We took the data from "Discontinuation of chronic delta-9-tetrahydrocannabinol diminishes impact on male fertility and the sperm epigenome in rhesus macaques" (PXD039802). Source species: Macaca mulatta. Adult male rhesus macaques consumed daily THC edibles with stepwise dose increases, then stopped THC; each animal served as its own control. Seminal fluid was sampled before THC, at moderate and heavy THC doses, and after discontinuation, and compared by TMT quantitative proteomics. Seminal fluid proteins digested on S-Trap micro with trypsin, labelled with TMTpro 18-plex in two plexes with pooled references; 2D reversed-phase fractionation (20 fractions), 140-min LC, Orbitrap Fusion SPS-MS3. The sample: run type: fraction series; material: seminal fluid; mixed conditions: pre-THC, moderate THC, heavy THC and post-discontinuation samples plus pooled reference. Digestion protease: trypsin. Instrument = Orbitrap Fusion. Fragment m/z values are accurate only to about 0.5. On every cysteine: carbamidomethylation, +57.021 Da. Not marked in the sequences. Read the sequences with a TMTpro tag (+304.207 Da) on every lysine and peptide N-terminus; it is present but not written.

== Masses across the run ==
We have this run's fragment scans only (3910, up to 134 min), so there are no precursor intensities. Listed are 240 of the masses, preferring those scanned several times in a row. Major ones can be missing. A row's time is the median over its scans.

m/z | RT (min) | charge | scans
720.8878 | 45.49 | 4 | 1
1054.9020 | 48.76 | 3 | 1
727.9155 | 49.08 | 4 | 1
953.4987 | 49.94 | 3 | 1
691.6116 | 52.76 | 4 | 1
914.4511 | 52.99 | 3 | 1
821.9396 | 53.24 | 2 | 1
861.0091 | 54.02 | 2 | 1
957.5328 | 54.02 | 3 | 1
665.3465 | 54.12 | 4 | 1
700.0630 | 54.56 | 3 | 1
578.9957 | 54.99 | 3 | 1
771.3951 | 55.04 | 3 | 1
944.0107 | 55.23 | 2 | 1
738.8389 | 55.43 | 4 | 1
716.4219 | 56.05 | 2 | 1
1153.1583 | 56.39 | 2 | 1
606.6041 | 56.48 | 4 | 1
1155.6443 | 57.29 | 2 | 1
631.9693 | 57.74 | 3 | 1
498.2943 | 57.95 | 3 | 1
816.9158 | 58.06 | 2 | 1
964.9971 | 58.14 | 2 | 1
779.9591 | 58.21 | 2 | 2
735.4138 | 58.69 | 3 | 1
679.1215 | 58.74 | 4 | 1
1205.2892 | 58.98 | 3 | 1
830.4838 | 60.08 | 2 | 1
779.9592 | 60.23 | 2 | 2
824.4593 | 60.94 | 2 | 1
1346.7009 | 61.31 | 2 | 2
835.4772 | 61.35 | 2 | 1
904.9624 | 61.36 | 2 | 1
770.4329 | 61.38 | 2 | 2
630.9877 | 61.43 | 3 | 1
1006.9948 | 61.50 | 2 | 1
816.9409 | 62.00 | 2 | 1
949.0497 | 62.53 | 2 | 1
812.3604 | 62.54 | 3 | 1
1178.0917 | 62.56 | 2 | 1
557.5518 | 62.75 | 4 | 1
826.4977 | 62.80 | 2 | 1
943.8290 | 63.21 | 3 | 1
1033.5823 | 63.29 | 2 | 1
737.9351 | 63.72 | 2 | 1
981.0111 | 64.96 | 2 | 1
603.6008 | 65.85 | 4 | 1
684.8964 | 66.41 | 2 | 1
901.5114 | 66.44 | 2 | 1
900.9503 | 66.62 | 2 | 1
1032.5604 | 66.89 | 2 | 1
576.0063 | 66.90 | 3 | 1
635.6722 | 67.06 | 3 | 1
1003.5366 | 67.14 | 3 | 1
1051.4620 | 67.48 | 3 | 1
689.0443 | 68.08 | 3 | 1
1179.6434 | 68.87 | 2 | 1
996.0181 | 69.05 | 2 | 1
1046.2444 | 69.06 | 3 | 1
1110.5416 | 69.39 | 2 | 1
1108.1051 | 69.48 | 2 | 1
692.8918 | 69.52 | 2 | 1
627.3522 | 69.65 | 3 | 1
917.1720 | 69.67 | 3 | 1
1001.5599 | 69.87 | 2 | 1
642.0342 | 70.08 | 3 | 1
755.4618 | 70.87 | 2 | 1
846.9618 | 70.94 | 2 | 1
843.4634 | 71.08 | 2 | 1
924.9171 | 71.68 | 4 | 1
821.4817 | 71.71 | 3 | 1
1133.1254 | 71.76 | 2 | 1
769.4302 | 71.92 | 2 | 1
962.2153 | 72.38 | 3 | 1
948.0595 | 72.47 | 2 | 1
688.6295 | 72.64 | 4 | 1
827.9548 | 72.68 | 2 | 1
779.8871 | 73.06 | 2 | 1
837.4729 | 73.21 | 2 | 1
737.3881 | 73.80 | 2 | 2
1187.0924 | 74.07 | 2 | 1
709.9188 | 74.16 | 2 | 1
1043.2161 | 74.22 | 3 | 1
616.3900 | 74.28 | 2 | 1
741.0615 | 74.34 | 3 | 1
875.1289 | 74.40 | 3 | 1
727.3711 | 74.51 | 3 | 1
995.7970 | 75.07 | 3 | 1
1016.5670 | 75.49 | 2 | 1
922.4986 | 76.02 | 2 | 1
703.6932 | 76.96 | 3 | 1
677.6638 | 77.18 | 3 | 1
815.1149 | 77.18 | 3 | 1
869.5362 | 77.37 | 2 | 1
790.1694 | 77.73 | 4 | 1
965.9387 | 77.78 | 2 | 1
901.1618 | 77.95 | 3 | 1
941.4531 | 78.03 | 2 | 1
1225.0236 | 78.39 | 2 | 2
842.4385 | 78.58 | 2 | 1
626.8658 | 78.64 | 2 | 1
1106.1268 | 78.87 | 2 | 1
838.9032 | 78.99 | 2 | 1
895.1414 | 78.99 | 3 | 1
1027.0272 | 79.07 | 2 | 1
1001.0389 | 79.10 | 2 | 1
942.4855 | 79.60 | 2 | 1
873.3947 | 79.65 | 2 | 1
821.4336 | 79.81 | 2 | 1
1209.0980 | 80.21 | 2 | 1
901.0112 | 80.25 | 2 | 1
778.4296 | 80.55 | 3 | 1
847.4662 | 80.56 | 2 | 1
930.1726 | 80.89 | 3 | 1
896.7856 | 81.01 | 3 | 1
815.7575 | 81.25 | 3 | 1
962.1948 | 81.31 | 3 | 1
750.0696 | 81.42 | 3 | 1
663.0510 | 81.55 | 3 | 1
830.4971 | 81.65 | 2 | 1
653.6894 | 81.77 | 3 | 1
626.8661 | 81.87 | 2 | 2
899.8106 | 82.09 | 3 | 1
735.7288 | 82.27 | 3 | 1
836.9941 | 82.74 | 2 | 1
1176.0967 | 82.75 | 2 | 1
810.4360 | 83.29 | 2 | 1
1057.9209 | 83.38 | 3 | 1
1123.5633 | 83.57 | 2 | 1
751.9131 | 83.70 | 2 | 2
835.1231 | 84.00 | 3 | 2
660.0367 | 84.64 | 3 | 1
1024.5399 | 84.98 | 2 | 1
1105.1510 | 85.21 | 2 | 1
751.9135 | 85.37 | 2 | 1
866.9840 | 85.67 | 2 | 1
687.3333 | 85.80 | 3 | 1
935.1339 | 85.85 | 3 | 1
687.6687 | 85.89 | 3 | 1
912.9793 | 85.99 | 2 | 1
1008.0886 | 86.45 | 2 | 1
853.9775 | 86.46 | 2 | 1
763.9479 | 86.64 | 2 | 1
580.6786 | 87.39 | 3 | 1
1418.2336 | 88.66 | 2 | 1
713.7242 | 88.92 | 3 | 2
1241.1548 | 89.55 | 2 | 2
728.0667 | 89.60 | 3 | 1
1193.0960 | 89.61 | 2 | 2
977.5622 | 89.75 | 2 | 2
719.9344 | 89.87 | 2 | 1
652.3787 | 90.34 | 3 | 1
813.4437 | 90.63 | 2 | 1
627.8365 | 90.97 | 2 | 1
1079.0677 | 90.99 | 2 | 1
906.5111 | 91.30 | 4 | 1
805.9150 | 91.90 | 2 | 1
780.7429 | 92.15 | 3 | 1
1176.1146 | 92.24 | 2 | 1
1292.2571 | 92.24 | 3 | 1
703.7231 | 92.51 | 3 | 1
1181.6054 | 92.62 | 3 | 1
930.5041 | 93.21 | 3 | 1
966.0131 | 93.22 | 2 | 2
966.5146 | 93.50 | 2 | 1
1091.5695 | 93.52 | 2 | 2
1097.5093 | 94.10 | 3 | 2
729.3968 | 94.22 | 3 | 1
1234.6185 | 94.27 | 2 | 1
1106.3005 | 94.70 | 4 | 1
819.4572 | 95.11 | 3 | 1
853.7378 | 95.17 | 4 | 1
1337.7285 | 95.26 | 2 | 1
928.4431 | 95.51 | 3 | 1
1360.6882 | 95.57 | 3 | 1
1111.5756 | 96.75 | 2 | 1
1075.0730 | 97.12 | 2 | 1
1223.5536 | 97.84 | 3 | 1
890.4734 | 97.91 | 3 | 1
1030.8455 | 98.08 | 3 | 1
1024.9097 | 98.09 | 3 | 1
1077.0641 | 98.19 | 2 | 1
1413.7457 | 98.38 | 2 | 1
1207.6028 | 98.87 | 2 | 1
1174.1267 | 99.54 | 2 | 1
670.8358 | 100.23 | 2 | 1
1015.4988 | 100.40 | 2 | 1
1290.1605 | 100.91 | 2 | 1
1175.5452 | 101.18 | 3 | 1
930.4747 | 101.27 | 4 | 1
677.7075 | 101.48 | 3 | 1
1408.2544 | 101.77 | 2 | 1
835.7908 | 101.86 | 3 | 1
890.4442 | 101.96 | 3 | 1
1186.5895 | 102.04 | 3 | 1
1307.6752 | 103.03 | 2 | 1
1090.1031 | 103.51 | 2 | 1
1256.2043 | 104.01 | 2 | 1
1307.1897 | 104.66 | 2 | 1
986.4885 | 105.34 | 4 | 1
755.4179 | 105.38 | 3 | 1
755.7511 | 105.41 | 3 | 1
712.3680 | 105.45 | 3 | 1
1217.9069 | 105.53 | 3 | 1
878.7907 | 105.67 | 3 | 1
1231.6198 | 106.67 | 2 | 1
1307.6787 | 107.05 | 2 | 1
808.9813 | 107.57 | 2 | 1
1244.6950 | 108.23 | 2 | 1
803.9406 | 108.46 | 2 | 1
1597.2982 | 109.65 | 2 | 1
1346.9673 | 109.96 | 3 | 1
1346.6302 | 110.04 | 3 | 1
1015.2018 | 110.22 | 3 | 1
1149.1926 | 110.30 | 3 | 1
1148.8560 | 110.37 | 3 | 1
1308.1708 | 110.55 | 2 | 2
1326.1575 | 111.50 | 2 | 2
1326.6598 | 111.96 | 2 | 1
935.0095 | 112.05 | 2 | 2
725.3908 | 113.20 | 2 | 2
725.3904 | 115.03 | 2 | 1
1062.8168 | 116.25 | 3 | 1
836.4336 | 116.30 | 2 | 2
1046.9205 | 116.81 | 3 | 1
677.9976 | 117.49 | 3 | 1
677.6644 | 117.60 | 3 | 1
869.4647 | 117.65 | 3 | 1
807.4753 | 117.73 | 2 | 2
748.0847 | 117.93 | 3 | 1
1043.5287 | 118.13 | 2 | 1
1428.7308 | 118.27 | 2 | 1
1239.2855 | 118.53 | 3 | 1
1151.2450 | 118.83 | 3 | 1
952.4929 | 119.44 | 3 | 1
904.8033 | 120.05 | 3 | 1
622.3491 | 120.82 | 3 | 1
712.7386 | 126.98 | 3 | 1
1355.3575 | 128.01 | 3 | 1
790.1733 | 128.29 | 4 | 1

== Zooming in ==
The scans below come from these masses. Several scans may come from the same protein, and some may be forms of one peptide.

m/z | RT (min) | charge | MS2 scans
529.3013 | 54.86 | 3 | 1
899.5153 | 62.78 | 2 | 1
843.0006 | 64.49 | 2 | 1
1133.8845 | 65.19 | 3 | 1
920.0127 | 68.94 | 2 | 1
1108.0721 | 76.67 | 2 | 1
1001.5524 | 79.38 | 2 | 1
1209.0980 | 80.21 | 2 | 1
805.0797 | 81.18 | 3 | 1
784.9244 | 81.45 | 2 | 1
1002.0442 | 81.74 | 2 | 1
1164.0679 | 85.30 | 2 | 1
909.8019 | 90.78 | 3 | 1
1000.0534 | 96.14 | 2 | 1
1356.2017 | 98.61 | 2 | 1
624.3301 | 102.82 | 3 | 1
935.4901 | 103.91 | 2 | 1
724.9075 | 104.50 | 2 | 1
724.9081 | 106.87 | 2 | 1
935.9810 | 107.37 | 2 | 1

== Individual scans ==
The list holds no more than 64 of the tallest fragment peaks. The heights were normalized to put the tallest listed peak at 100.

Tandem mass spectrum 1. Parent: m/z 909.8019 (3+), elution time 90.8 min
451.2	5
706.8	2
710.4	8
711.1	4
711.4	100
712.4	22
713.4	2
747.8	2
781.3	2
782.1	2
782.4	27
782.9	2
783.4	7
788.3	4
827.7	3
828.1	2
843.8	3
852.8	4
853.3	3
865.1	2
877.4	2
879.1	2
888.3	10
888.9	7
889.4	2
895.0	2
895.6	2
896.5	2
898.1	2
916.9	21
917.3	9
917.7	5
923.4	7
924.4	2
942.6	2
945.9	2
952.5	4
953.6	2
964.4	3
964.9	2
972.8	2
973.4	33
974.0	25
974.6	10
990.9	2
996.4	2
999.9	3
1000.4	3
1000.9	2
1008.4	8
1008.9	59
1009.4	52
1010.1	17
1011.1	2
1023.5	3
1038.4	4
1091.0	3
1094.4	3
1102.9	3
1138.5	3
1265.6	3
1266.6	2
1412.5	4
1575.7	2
Peak annotations: 451.2 is y1, 711.4 is y3, 782.4 is y4, 952.5 is y6, 1023.5 is y7, 923.4 is b6, 1038.4 is b7, 1265.6 is b10, 1412.5 is b11, 706.8 is b11++, 852.8 is b13++, 888.3 is b14++, 916.9 is b15++, 973.4 is b16++, 1008.9 is b17++, 843.8 is b13-H2O++, 964.4 is b16-H2O++, 999.9 is b17-H2O++, 712.4 is y3 M+1, 924.4 is b6 M+1, 953.6 is y6 M+1, 1266.6 is b10 M+1
Matches: {"ADAM[+15.9949]TLDGGLM[+15.9949]YEAGLAPYK": "99%"}
Source protein: Lactotransferrin (LTF, F7BYZ5)

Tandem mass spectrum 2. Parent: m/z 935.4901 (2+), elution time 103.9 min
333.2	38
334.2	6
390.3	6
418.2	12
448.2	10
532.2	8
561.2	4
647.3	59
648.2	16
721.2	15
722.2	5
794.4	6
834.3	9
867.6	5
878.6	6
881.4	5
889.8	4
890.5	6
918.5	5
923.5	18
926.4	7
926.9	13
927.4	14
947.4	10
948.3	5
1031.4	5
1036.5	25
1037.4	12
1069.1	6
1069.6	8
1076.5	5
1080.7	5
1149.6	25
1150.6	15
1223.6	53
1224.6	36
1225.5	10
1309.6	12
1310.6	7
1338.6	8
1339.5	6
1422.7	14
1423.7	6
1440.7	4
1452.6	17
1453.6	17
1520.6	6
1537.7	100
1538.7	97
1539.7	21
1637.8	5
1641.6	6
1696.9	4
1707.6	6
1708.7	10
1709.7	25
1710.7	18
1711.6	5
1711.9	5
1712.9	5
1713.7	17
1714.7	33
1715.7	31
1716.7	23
Peak annotations: 333.2 is y3, 448.2 is y4, 561.2 is y5, 721.2 is y6, 834.3 is y7, 947.4 is y8, 1076.5 is y9, 1223.6 is y10, 1338.6 is y11, 1452.6 is y12, 418.2 is b1, 532.2 is b2, 647.3 is b3, 794.4 is b4, 923.5 is b5, 1036.5 is b6, 1149.6 is b7, 1309.6 is b8, 1422.7 is b9, 1537.7 is b10, 1520.6 is b10-NH3, 390.3 is a1, 926.4 is p-H2O++, 927.4 is p-NH3++, 648.2 is b3 M+1, 722.2 is y6 M+1, 948.3 is y8 M+1, 1037.4 is b6 M+1, 1150.6 is b7 M+1, 1224.6 is y10 M+1, 1310.6 is b8 M+1, 1339.5 is y11 M+1, 1423.7 is b9 M+1, 1453.6 is y12 M+1, 1538.7 is b10 M+1
Matches: {"LNDFELLCLDGTR": "99%"}
Source protein: Lactotransferrin (LTF, F7BYZ5)

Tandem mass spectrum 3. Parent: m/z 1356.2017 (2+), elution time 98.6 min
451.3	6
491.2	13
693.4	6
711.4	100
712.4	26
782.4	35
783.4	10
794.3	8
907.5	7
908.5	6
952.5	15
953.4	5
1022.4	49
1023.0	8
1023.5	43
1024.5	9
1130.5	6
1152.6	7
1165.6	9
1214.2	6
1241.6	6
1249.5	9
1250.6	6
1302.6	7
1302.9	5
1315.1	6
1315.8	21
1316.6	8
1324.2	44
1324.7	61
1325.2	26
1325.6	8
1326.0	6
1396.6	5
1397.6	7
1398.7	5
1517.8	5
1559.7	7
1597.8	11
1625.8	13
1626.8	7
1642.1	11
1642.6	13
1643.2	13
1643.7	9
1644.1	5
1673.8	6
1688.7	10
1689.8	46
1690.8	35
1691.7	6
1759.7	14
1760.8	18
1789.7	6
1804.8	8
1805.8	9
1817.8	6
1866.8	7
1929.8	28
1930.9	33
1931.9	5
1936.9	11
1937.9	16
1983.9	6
Relative to scan 1, this peptide measures about 16.00 Da lighter. Shared peaks include that scan's y1, y3, y4 and y6. Moved by the same mass: that scan's b6 to 907.5, b7 to 1022.4, b10 to 1249.5, b11 to 1396.6.
Peak annotations: 451.3 is y1, 711.4 is y3, 782.4 is y4, 952.5 is y6, 1152.6 is y8, 1315.8 is y9, 1689.8 is y13, 1804.8 is y14, 491.2 is b2, 794.3 is b5, 907.5 is b6, 1022.4 is b7, 1249.5 is b10, 1396.6 is b11, 1559.7 is b12, 1688.7 is b13, 1759.7 is b14, 1929.8 is b16, 1983.9 is b17-NH3, 712.4 is y3 M+1, 783.4 is y4 M+1, 953.4 is y6 M+1, 1250.6 is b10 M+1, 1316.6 is y9 M+1, 1690.8 is y13 M+1, 1760.8 is b14 M+1, 1805.8 is y14 M+1, 1930.9 is b16 M+1
Matches: {"ADAMTLDGGLM[+15.9949]YEAGLAPYK": "99%"}
Source protein: Lactotransferrin (LTF, F7BYZ5)

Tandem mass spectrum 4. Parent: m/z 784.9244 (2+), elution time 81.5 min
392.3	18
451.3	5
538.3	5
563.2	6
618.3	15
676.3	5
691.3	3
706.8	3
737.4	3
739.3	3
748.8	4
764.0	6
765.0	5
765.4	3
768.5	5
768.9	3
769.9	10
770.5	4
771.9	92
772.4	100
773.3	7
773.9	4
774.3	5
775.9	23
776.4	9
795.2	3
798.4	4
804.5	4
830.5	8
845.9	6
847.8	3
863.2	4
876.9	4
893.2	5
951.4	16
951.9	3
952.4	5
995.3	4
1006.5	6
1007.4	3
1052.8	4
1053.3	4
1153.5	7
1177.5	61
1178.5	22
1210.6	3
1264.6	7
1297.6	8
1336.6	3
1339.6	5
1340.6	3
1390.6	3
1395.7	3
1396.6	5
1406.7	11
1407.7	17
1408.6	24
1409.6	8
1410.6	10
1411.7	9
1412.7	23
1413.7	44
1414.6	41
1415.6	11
Peak annotations: 563.2 is y5, 676.3 is y6, 804.5 is y7, 951.4 is y8, 1177.5 is y10, 392.3 is b1, 618.3 is b3, 765.4 is b4, 1006.5 is b6, 1153.5 is b7, 1210.6 is b8, 1297.6 is b9, 737.4 is a4, 775.9 is p-H2O++, 1007.4 is b6 M+1, 1178.5 is y10 M+1
Matches: {"SPEFQLFGSPR": "99%"}
Source protein: Lactotransferrin (LTF, F7BYZ5)

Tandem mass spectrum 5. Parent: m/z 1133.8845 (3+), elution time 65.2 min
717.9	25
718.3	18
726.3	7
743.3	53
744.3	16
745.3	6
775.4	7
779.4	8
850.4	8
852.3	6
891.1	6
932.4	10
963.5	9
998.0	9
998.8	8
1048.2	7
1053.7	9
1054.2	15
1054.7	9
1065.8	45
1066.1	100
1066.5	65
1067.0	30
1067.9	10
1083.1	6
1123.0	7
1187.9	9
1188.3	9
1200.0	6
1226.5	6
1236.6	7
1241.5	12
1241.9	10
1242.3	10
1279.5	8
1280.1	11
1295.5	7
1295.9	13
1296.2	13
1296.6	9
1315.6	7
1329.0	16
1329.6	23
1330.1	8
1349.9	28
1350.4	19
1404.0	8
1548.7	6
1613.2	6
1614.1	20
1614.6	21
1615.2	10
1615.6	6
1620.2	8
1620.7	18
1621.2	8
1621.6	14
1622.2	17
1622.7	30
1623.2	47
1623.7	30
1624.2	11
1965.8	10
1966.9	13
Peak annotations: 743.3 is y6, 717.9 is y9++, 775.4 is y10++, 932.4 is y13++, 1054.2 is y15++, 779.4 is b4, 850.4 is b5, 963.5 is b6, 1236.6 is b8, 1965.8 is b15, 1200.0 is b16++, 1280.1 is b17++, 1329.6 is b18++, 1548.7 is b22++, 1613.2 is b23++, 726.3 is y6-NH3, 852.3 is b13-H2O++, 744.3 is y6 M+1, 1966.9 is b15 M+1
Matches: {"SNLCALCIGNEQGEDKCVPNNNER": "90%"}
Source protein: Lactotransferrin (LTF, F7BYZ5)

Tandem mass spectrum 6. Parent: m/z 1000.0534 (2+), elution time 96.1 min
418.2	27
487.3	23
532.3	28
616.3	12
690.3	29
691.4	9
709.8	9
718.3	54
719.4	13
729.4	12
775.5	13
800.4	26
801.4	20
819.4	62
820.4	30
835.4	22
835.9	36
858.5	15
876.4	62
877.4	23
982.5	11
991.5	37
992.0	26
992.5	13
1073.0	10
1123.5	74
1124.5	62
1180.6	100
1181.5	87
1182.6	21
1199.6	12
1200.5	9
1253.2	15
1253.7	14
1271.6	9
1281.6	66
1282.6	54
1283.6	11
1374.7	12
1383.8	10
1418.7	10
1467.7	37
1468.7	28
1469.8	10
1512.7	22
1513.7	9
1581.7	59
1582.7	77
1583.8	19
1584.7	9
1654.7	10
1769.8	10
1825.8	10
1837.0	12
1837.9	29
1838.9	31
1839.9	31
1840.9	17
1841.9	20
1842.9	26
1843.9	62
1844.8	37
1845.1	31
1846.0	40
Peak annotations: 487.3 is y5, 616.3 is y6, 729.4 is y7, 800.4 is y8, 1123.5 is y11, 1180.6 is y12, 1281.6 is y13, 1467.7 is y14, 1581.7 is y15, 418.2 is b1, 532.3 is b2, 718.3 is b3, 819.4 is b4, 876.4 is b5, 1199.6 is b8, 1383.8 is b10, 1512.7 is b11, 1583.8 is b12, 1654.7 is b13, 858.5 is b5-H2O, 690.3 is a3, 991.5 is p-H2O++, 719.4 is b3 M+1, 820.4 is b4 M+1, 877.4 is b5 M+1, 1124.5 is y11 M+1, 1181.5 is y12 M+1, 1200.5 is b8 M+1, 1282.6 is y13 M+1, 1468.7 is y14 M+1, 1513.7 is b11 M+1, 1584.7 is b12 M+1
Matches: {"LNWTGPPEAIEAAVAR": "99%"}
Source protein: Lactotransferrin (LTF, F7BYZ5)

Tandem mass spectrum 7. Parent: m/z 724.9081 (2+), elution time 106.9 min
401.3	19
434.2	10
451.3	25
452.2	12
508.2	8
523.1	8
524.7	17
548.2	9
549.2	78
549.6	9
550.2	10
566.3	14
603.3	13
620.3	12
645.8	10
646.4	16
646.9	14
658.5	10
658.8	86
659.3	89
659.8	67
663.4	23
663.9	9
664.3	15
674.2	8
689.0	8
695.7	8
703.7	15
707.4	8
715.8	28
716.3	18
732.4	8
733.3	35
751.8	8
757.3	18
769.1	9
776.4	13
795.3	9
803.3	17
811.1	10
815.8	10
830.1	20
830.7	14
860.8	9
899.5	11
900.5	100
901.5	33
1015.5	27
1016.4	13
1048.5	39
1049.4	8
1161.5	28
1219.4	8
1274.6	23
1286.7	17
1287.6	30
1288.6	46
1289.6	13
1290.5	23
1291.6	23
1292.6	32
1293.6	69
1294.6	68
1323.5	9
Peak annotations: 401.3 is y3, 716.3 is y5, 900.5 is y7, 1015.5 is y8, 508.2 is y8++, 434.2 is b1, 549.2 is b2, 620.3 is b3, 733.3 is b4, 1048.5 is b6, 1161.5 is b7, 1274.6 is b8, 715.8 is p-H2O++, 901.5 is y7 M+1, 1016.4 is y8 M+1, 1049.4 is b6 M+1
Matches: {"EDAIWELLR": "99%"}
Source protein: Lactotransferrin (LTF, F7BYZ5)

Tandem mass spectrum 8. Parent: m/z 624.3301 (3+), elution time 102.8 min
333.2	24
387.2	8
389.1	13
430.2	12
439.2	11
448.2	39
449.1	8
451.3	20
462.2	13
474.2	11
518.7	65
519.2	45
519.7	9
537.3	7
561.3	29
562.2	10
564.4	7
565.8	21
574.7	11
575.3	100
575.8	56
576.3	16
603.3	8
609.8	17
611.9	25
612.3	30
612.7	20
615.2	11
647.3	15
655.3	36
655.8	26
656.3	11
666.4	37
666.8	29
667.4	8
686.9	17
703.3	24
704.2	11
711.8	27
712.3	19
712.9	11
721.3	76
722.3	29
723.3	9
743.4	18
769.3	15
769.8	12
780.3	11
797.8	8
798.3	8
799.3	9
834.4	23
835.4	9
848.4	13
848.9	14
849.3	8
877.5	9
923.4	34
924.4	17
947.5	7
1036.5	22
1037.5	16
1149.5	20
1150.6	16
Peak annotations: 333.2 is y3, 448.2 is y4, 561.3 is y5, 721.3 is y6, 834.4 is y7, 947.5 is y8, 474.2 is y8++, 612.3 is y10++, 647.3 is b3, 923.4 is b5, 1036.5 is b6, 518.7 is b6++, 1149.5 is b7, 575.3 is b7++, 655.3 is b8++, 711.8 is b9++, 769.3 is b10++, 797.8 is b11++, 848.9 is b12++, 430.2 is y4-H2O, 449.1 is y4 M+1, 562.2 is y5 M+1, 722.3 is y6 M+1, 835.4 is y7 M+1, 924.4 is b5 M+1, 1037.5 is b6 M+1, 1150.6 is b7 M+1
Matches: {"LNDFELLCLDGTR as its M+1 isotope": "99%"}
Source protein: Lactotransferrin (LTF, F7BYZ5)

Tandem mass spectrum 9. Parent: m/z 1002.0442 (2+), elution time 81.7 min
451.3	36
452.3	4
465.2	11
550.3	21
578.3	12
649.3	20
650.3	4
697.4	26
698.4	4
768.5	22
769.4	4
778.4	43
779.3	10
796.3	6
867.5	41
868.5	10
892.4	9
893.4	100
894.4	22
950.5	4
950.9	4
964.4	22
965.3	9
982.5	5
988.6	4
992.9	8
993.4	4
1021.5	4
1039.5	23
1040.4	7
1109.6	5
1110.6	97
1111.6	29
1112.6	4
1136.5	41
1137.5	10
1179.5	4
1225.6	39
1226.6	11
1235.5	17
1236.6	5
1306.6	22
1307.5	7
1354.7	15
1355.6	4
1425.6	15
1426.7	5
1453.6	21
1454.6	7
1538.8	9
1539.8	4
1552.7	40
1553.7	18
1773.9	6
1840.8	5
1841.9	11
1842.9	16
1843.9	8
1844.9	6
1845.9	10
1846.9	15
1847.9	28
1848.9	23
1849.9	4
Peak annotations: 451.3 is y1, 550.3 is y2, 697.4 is y3, 768.5 is y4, 867.5 is y5, 982.5 is y6, 1039.5 is y7, 1110.6 is y8, 1225.6 is y9, 1354.7 is y10, 1425.6 is y11, 1538.8 is y12, 465.2 is b1, 578.3 is b2, 649.3 is b3, 778.4 is b4, 893.4 is b5, 964.4 is b6, 1021.5 is b7, 1136.5 is b8, 1235.5 is b9, 1306.6 is b10, 1453.6 is b11, 1552.7 is b12, 992.9 is p-H2O++, 452.3 is y1 M+1, 650.3 is b3 M+1, 698.4 is y3 M+1, 769.4 is y4 M+1, 779.3 is b4 M+1, 868.5 is y5 M+1, 894.4 is b5 M+1, 965.3 is b6 M+1, 1040.4 is y7 M+1, 1111.6 is y8 M+1, 1137.5 is b8 M+1, 1226.6 is y9 M+1, 1236.6 is b9 M+1, 1307.5 is b10 M+1, 1355.6 is y10 M+1, 1426.7 is y11 M+1, 1454.6 is b11 M+1, 1539.8 is y12 M+1, 1553.7 is b12 M+1
Matches: {"CLAEN[+0.9840]AGDVAFVK": "98%"}
Source protein: Lactotransferrin (LTF, F7BYZ5)

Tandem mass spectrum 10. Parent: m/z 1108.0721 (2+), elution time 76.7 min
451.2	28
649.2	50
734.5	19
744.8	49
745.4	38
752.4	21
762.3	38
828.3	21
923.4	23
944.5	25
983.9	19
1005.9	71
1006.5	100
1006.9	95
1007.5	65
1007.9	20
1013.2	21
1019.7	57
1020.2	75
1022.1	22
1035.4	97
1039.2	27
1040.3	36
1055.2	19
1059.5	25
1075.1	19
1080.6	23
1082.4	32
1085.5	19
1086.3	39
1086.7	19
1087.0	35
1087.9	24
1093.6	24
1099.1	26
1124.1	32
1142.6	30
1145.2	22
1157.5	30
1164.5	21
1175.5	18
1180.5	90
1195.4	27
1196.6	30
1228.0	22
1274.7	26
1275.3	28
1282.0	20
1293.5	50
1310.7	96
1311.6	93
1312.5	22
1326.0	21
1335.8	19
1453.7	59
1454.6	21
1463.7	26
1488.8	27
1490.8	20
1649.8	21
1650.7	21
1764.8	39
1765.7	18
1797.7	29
Peak annotations: 451.2 is y1, 752.4 is y4, 1180.5 is y8, 1293.5 is y9, 1453.7 is y10, 1797.7 is y13, 649.2 is b3, 762.3 is b4, 1035.4 is b6, 1335.8 is b9, 1463.7 is b10, 1649.8 is b12, 1764.8 is b13, 734.5 is a4 or y4-H2O, 1099.1 is p-H2O++, 1454.6 is y10 M+1, 1650.7 is b12 M+1, 1765.7 is b13 M+1
Matches: {"LCALCIGNEQGEDK": "99%"}
Source protein: Lactotransferrin (LTF, F7BYZ5)

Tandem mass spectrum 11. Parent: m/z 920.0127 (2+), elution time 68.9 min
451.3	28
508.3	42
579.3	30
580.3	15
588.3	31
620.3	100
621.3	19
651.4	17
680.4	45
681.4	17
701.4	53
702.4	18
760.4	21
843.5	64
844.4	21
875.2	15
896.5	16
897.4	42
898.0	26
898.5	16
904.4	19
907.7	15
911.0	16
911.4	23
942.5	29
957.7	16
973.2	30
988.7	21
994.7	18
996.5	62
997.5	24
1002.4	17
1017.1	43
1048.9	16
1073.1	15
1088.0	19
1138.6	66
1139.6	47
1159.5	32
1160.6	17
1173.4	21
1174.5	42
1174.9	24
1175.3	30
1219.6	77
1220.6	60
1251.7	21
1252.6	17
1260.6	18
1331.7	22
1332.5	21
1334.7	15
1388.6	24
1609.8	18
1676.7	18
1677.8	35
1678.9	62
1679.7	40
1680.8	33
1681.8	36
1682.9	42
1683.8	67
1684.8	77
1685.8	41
Peak annotations: 451.3 is y1, 508.3 is y2, 579.3 is y3, 680.4 is y4, 843.5 is y5, 942.5 is y6, 1219.6 is y9, 1334.7 is y10, 620.3 is b3, 897.4 is b6, 996.5 is b7, 1159.5 is b8, 1260.6 is b9, 1331.7 is b10, 1388.6 is b11, 911.0 is p-H2O++, 580.3 is y3 M+1, 621.3 is b3 M+1, 681.4 is y4 M+1, 844.4 is y5 M+1, 997.5 is b7 M+1, 1160.6 is b8 M+1, 1220.6 is y9 M+1, 1332.5 is b10 M+1
Matches: {"SLDGGYVYTAGK": "99%"}
Source protein: Lactotransferrin (LTF, F7BYZ5)

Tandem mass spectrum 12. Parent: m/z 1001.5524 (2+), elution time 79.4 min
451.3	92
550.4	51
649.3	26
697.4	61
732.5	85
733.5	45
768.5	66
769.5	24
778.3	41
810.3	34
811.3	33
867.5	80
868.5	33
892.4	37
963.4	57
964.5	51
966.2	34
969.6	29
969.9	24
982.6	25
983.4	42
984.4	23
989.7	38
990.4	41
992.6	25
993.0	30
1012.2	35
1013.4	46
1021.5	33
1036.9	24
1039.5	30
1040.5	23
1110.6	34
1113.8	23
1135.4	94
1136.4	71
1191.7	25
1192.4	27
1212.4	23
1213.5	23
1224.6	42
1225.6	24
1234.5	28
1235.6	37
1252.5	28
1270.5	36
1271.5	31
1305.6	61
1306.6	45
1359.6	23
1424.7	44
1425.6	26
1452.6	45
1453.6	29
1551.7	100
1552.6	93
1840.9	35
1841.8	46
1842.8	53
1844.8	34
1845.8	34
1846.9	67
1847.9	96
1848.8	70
Compared with scan 9, this peptide measures about 0.98 Da lighter. Shared peaks include that scan's y1, y2, y3, y4, y5, y6, y7 and y8.
Peak annotations: 451.3 is y1, 550.4 is y2, 697.4 is y3, 768.5 is y4, 867.5 is y5, 982.6 is y6, 1039.5 is y7, 1110.6 is y8, 1224.6 is y9, 1424.7 is y11, 649.3 is b3, 778.3 is b4, 892.4 is b5, 963.4 is b6, 1135.4 is b8, 1234.5 is b9, 1305.6 is b10, 1452.6 is b11, 1551.7 is b12, 992.6 is p-H2O++, 868.5 is y5 M+1, 1040.5 is y7 M+1, 1136.4 is b8 M+1, 1225.6 is y9 M+1, 1306.6 is b10 M+1, 1425.6 is y11 M+1, 1453.6 is b11 M+1, 1552.6 is b12 M+1
Matches: {"CLAENAGDVAFVK": "99%"}
Source protein: Lactotransferrin (LTF, F7BYZ5)

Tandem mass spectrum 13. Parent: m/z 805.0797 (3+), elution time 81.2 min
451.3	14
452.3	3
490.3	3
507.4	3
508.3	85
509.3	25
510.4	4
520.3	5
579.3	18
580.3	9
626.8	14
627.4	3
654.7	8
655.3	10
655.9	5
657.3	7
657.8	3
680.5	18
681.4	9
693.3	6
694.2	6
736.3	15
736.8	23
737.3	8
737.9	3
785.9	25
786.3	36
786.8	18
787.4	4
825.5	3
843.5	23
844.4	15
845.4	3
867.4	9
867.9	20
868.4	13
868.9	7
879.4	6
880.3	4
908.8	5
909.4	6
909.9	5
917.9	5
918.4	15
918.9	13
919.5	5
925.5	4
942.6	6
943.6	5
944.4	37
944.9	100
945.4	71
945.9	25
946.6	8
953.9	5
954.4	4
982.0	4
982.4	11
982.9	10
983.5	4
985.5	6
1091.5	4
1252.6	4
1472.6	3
Relative to scan 11, the neutral mass is about 574.21 Da heavier. Recurring here: scan 11's y1, y2, y3, y4, y5 and y6.
Peak annotations: 451.3 is y1, 508.3 is y2, 579.3 is y3, 680.5 is y4, 843.5 is y5, 942.6 is y6, 879.4 is b6, 655.3 is b11++, 736.3 is b12++, 786.3 is b13++, 867.9 is b14++, 918.4 is b15++, 982.4 is b17++, 490.3 is y2-H2O, 825.5 is y5-H2O, 925.5 is y6-NH3, 944.9 is b16-H2O++, 452.3 is y1 M+1, 509.3 is y2 M+1, 580.3 is y3 M+1, 681.4 is y4 M+1, 844.4 is y5 M+1, 880.3 is b6 M+1
Matches: {"GEADAMSLDGGYVYTAGK": "90%"}
Source protein: Lactotransferrin (LTF, F7BYZ5)

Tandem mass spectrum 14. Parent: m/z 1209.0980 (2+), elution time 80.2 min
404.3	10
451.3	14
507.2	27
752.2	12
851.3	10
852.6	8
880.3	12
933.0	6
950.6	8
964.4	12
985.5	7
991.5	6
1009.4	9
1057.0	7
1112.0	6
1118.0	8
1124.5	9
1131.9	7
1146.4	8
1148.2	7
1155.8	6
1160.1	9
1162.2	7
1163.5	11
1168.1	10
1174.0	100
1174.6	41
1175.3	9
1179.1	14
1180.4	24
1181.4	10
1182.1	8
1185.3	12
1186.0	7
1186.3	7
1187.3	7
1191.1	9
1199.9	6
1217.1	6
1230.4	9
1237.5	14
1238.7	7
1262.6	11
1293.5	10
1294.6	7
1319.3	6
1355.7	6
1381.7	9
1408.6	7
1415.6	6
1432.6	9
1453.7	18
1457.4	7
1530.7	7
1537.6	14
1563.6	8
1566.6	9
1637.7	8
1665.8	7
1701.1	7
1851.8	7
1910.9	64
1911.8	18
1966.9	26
Against scan 10, the neutral mass is about 202.05 Da heavier. Shared peaks include scan 10's y1, y4, y8, y9 and y10. Shifted by that mass: scan 10's b3 to 851.3 (b5 here), b4 to 964.4 (b6 here), b6 to 1237.5 (b8 here), b9 to 1537.6 (b11 here), b10 to 1665.8 (b12 here).
Peak annotations: 451.3 is y1, 752.2 is y4, 880.3 is y5, 1009.4 is y6, 1180.4 is y8, 1293.5 is y9, 1453.7 is y10, 1566.6 is y11, 1910.9 is y14, 507.2 is b2, 851.3 is b5, 964.4 is b6, 1124.5 is b7, 1237.5 is b8, 1408.6 is b10, 1537.6 is b11, 1665.8 is b12, 1851.8 is b14, 1966.9 is b15, 991.5 is y6-H2O, 1163.5 is y8-NH3, 1181.4 is y8 M+1, 1911.8 is y14 M+1
Matches: {"SN[+0.9840]LCALCIGNEQGEDK": "98%"}
Source protein: Lactotransferrin (LTF, F7BYZ5)

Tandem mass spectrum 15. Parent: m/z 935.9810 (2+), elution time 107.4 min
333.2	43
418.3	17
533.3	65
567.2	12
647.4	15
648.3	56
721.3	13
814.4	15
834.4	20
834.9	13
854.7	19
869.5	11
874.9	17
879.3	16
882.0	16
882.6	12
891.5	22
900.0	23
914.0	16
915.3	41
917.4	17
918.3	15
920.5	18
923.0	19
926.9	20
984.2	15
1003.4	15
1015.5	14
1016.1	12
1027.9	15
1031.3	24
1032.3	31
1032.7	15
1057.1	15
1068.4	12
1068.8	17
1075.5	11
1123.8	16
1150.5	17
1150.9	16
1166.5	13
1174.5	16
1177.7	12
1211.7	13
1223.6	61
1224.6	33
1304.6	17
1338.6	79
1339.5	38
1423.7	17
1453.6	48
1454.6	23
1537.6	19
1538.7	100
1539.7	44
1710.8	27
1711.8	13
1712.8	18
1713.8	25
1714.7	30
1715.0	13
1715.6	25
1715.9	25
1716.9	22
Against scan 2, the neutral mass is about 0.98 Da heavier. The peaks in common include scan 2's b1, y3, y6, y7, y10 and y11.
Peak annotations: 333.2 is y3, 721.3 is y6, 834.4 is y7, 1223.6 is y10, 1338.6 is y11, 1453.6 is y12, 418.3 is b1, 533.3 is b2, 648.3 is b3, 1150.5 is b7, 1423.7 is b9, 1538.7 is b10, 926.9 is p-H2O++, 1224.6 is y10 M+1, 1339.5 is y11 M+1, 1454.6 is y12 M+1, 1539.7 is b10 M+1
Matches: {"LN[+0.9840]DFELLCLDGTR": "99%"}
Source protein: Lactotransferrin (LTF, F7BYZ5)

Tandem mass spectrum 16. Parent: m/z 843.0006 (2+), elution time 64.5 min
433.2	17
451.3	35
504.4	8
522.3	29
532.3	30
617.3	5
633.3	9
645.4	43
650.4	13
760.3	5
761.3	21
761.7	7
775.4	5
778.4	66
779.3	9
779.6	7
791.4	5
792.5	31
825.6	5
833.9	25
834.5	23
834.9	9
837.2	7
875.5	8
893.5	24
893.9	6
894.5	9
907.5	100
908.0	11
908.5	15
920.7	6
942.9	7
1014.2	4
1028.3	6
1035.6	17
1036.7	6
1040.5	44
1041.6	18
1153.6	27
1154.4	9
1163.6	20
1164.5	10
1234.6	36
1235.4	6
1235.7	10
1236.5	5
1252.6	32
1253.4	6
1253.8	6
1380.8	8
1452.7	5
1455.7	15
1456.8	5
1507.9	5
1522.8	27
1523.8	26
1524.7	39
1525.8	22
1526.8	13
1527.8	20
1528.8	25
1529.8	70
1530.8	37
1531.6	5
Peak annotations: 451.3 is y1, 522.3 is y2, 650.4 is y3, 778.4 is y4, 893.5 is y5, 1040.5 is y6, 1153.6 is y7, 1252.6 is y8, 433.2 is b1, 532.3 is b2, 645.4 is b3, 792.5 is b4, 907.5 is b5, 1035.6 is b6, 1163.6 is b7, 1234.6 is b8, 633.3 is y3-NH3, 761.3 is y4-NH3, 875.5 is y5-H2O, 775.4 is b4-NH3, 617.3 is a3, 833.9 is p-H2O++, 779.3 is y4 M+1, 1036.7 is b6 M+1, 1041.6 is y6 M+1, 1164.5 is b7 M+1
Matches: {"QVLFDQQAK": "99%"}
Source protein: Lactotransferrin (LTF, F7BYZ5)

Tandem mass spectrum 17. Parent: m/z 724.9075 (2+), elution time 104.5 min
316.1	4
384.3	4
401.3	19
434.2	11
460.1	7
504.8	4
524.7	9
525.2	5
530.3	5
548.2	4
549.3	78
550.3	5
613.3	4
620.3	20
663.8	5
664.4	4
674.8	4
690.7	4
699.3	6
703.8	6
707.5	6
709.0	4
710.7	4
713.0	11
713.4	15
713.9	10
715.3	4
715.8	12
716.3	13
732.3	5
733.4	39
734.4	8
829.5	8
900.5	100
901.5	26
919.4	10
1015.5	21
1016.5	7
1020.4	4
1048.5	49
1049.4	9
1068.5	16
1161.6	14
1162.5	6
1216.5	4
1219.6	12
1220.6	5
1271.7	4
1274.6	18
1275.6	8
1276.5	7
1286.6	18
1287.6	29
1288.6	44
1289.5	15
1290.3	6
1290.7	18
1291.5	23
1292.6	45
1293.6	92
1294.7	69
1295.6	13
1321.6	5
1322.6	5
The same precursor as scan 7, but 2 min earlier. The peaks in common include that scan's b4, b6, b7, b8, y3, y5, y7 and y8.
Peak annotations: 401.3 is y3, 530.3 is y4, 716.3 is y5, 829.5 is y6, 900.5 is y7, 1015.5 is y8, 434.2 is b1, 549.3 is b2, 620.3 is b3, 733.4 is b4, 919.4 is b5, 1048.5 is b6, 1161.6 is b7, 1274.6 is b8, 384.3 is y3-NH3, 699.3 is y5-NH3, 715.3 is b4-H2O, 715.8 is p-H2O++, 550.3 is b2 M+1, 734.4 is b4 M+1, 1016.5 is y8 M+1, 1049.4 is b6 M+1, 1162.5 is b7 M+1, 1275.6 is b8 M+1
Matches: {"EDAIWELLR": "99%"}
Source protein: Lactotransferrin (LTF, F7BYZ5)

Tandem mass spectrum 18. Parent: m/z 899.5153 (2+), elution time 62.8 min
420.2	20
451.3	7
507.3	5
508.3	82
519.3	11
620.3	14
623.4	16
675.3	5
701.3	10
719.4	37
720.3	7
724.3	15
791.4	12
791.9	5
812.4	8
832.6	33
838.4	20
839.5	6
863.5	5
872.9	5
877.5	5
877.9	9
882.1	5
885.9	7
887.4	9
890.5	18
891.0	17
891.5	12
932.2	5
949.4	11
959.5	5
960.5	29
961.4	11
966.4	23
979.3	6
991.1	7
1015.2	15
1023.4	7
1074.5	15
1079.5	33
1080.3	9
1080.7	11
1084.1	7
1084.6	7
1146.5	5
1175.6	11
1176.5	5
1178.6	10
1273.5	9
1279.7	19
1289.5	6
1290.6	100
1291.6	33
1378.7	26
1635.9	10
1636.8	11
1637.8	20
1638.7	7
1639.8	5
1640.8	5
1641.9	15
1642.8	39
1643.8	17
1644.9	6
Peak annotations: 451.3 is y1, 508.3 is y2, 623.4 is y3, 724.3 is y4, 838.4 is y5, 966.4 is y6, 1079.5 is y7, 1178.6 is y8, 1279.7 is y9, 1378.7 is y10, 420.2 is b1, 519.3 is b2, 620.3 is b3, 719.4 is b4, 832.6 is b5, 960.5 is b6, 1074.5 is b7, 1175.6 is b8, 1290.6 is b9, 949.4 is y6-NH3, 701.3 is b4-H2O, 1273.5 is b9-NH3, 890.5 is p-H2O++, 720.3 is b4 M+1, 839.5 is y5 M+1, 961.4 is b6 M+1, 1176.5 is b8 M+1, 1291.6 is b9 M+1
Matches: {"DVTVLQNTDGK": "99%"}
Source protein: Lactotransferrin (LTF, F7BYZ5)

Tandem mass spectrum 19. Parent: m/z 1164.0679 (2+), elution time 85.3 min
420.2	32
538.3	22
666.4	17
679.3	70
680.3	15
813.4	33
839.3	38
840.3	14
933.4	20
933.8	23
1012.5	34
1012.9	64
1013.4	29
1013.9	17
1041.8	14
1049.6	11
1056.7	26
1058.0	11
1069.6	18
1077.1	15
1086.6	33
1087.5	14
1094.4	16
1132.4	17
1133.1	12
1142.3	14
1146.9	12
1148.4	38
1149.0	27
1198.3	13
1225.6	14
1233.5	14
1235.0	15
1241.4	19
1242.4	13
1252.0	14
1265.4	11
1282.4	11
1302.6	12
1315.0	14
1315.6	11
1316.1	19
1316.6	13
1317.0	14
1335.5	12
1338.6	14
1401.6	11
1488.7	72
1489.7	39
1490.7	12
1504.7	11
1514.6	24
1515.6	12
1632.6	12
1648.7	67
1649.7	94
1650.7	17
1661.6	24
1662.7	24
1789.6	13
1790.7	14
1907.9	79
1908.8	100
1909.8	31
Peak annotations: 538.3 is y2, 666.4 is y3, 813.4 is y4, 1086.6 is y6, 1233.5 is y7, 1488.7 is y10, 1648.7 is y11, 1907.9 is y14, 420.2 is b1, 679.3 is b4, 839.3 is b5, 1094.4 is b8, 1241.4 is b9, 1401.6 is b10, 1514.6 is b11, 1661.6 is b12, 1789.6 is b13, 1069.6 is y6-NH3, 1316.6 is y8-H2O, 680.3 is b4 M+1, 840.3 is b5 M+1, 1087.5 is y6 M+1, 1242.4 is b9 M+1, 1489.7 is y10 M+1, 1515.6 is b11 M+1, 1662.7 is b12 M+1, 1790.7 is b13 M+1, 1908.8 is y14 M+1
Matches: {"N[+0.9840]GSDCPGTFCLFQSK": "98%"}
Source protein: Lactotransferrin (LTF, F7BYZ5)

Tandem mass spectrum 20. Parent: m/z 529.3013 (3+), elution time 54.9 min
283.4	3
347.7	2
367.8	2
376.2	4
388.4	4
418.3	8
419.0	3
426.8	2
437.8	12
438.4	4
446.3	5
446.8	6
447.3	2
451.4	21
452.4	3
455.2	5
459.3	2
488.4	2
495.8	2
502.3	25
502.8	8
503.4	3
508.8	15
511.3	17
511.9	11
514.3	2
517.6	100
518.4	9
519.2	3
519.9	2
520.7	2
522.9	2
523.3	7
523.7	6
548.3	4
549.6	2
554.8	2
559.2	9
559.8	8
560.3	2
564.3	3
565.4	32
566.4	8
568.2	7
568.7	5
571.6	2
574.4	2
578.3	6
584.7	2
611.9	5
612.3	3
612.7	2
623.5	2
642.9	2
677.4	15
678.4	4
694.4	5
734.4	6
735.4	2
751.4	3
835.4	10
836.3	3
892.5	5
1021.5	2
Peak annotations: 451.4 is y1, 565.4 is y2, 694.4 is y3, 751.4 is y4, 376.2 is y4++, 426.8 is y5++, 455.2 is y6++, 578.3 is b2, 677.4 is b3, 734.4 is b4, 835.4 is b5, 892.5 is b6, 1021.5 is b7, 511.3 is b7++, 568.2 is b8++, 548.3 is y2-NH3, 437.8 is b6-H2O++, 502.3 is b7-H2O++, 559.2 is b8-H2O++, 452.4 is y1 M+1, 566.4 is y2 M+1, 678.4 is b3 M+1, 735.4 is b4 M+1, 836.3 is b5 M+1
Matches: {"LCVGTGENK": "99%"}
Source protein: Lactotransferrin (LTF, F7BYZ5)

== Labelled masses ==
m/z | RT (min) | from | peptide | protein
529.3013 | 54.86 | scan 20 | LCVGTGENK | LTF
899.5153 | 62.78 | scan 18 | DVTVLQNTDGK | LTF
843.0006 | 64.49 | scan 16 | QVLFDQQAK | LTF
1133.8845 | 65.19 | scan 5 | SNLCALCIGNEQGEDKCVPNNNER | LTF
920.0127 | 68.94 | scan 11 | SLDGGYVYTAGK | LTF
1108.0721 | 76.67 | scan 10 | LCALCIGNEQGEDK | LTF
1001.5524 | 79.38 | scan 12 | CLAENAGDVAFVK | LTF
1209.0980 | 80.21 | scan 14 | SN[+0.9840]LCALCIGNEQGEDK | LTF
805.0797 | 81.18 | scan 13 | GEADAMSLDGGYVYTAGK | LTF
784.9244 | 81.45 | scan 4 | SPEFQLFGSPR | LTF
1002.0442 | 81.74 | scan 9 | CLAEN[+0.9840]AGDVAFVK | LTF
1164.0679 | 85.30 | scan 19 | N[+0.9840]GSDCPGTFCLFQSK | LTF
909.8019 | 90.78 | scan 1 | ADAM[+15.9949]TLDGGLM[+15.9949]YEAGLAPYK | LTF
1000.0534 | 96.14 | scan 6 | LNWTGPPEAIEAAVAR | LTF
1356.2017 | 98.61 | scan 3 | ADAMTLDGGLM[+15.9949]YEAGLAPYK | LTF
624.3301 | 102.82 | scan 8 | LNDFELLCLDGTR as its M+1 isotope | LTF
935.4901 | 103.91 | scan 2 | LNDFELLCLDGTR | LTF
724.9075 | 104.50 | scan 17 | EDAIWELLR | LTF
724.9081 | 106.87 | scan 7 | EDAIWELLR | LTF
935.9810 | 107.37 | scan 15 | LN[+0.9840]DFELLCLDGTR | LTF

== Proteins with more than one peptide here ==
- Scans 1, 2, 3, 4, 5, 6, 7, 8, 9, 10, 11, 12, 13, 14, 15, 16, 17, 18, 19 and 20: 15 peptides of Lactotransferrin (LTF, F7BYZ5). These scans cover residues 73-92, 155-170, 191-199, 283-291, 339-349, 443-460, 557-580, 590-613, 624-636, 667-675 and 679-693 of its 747 residues.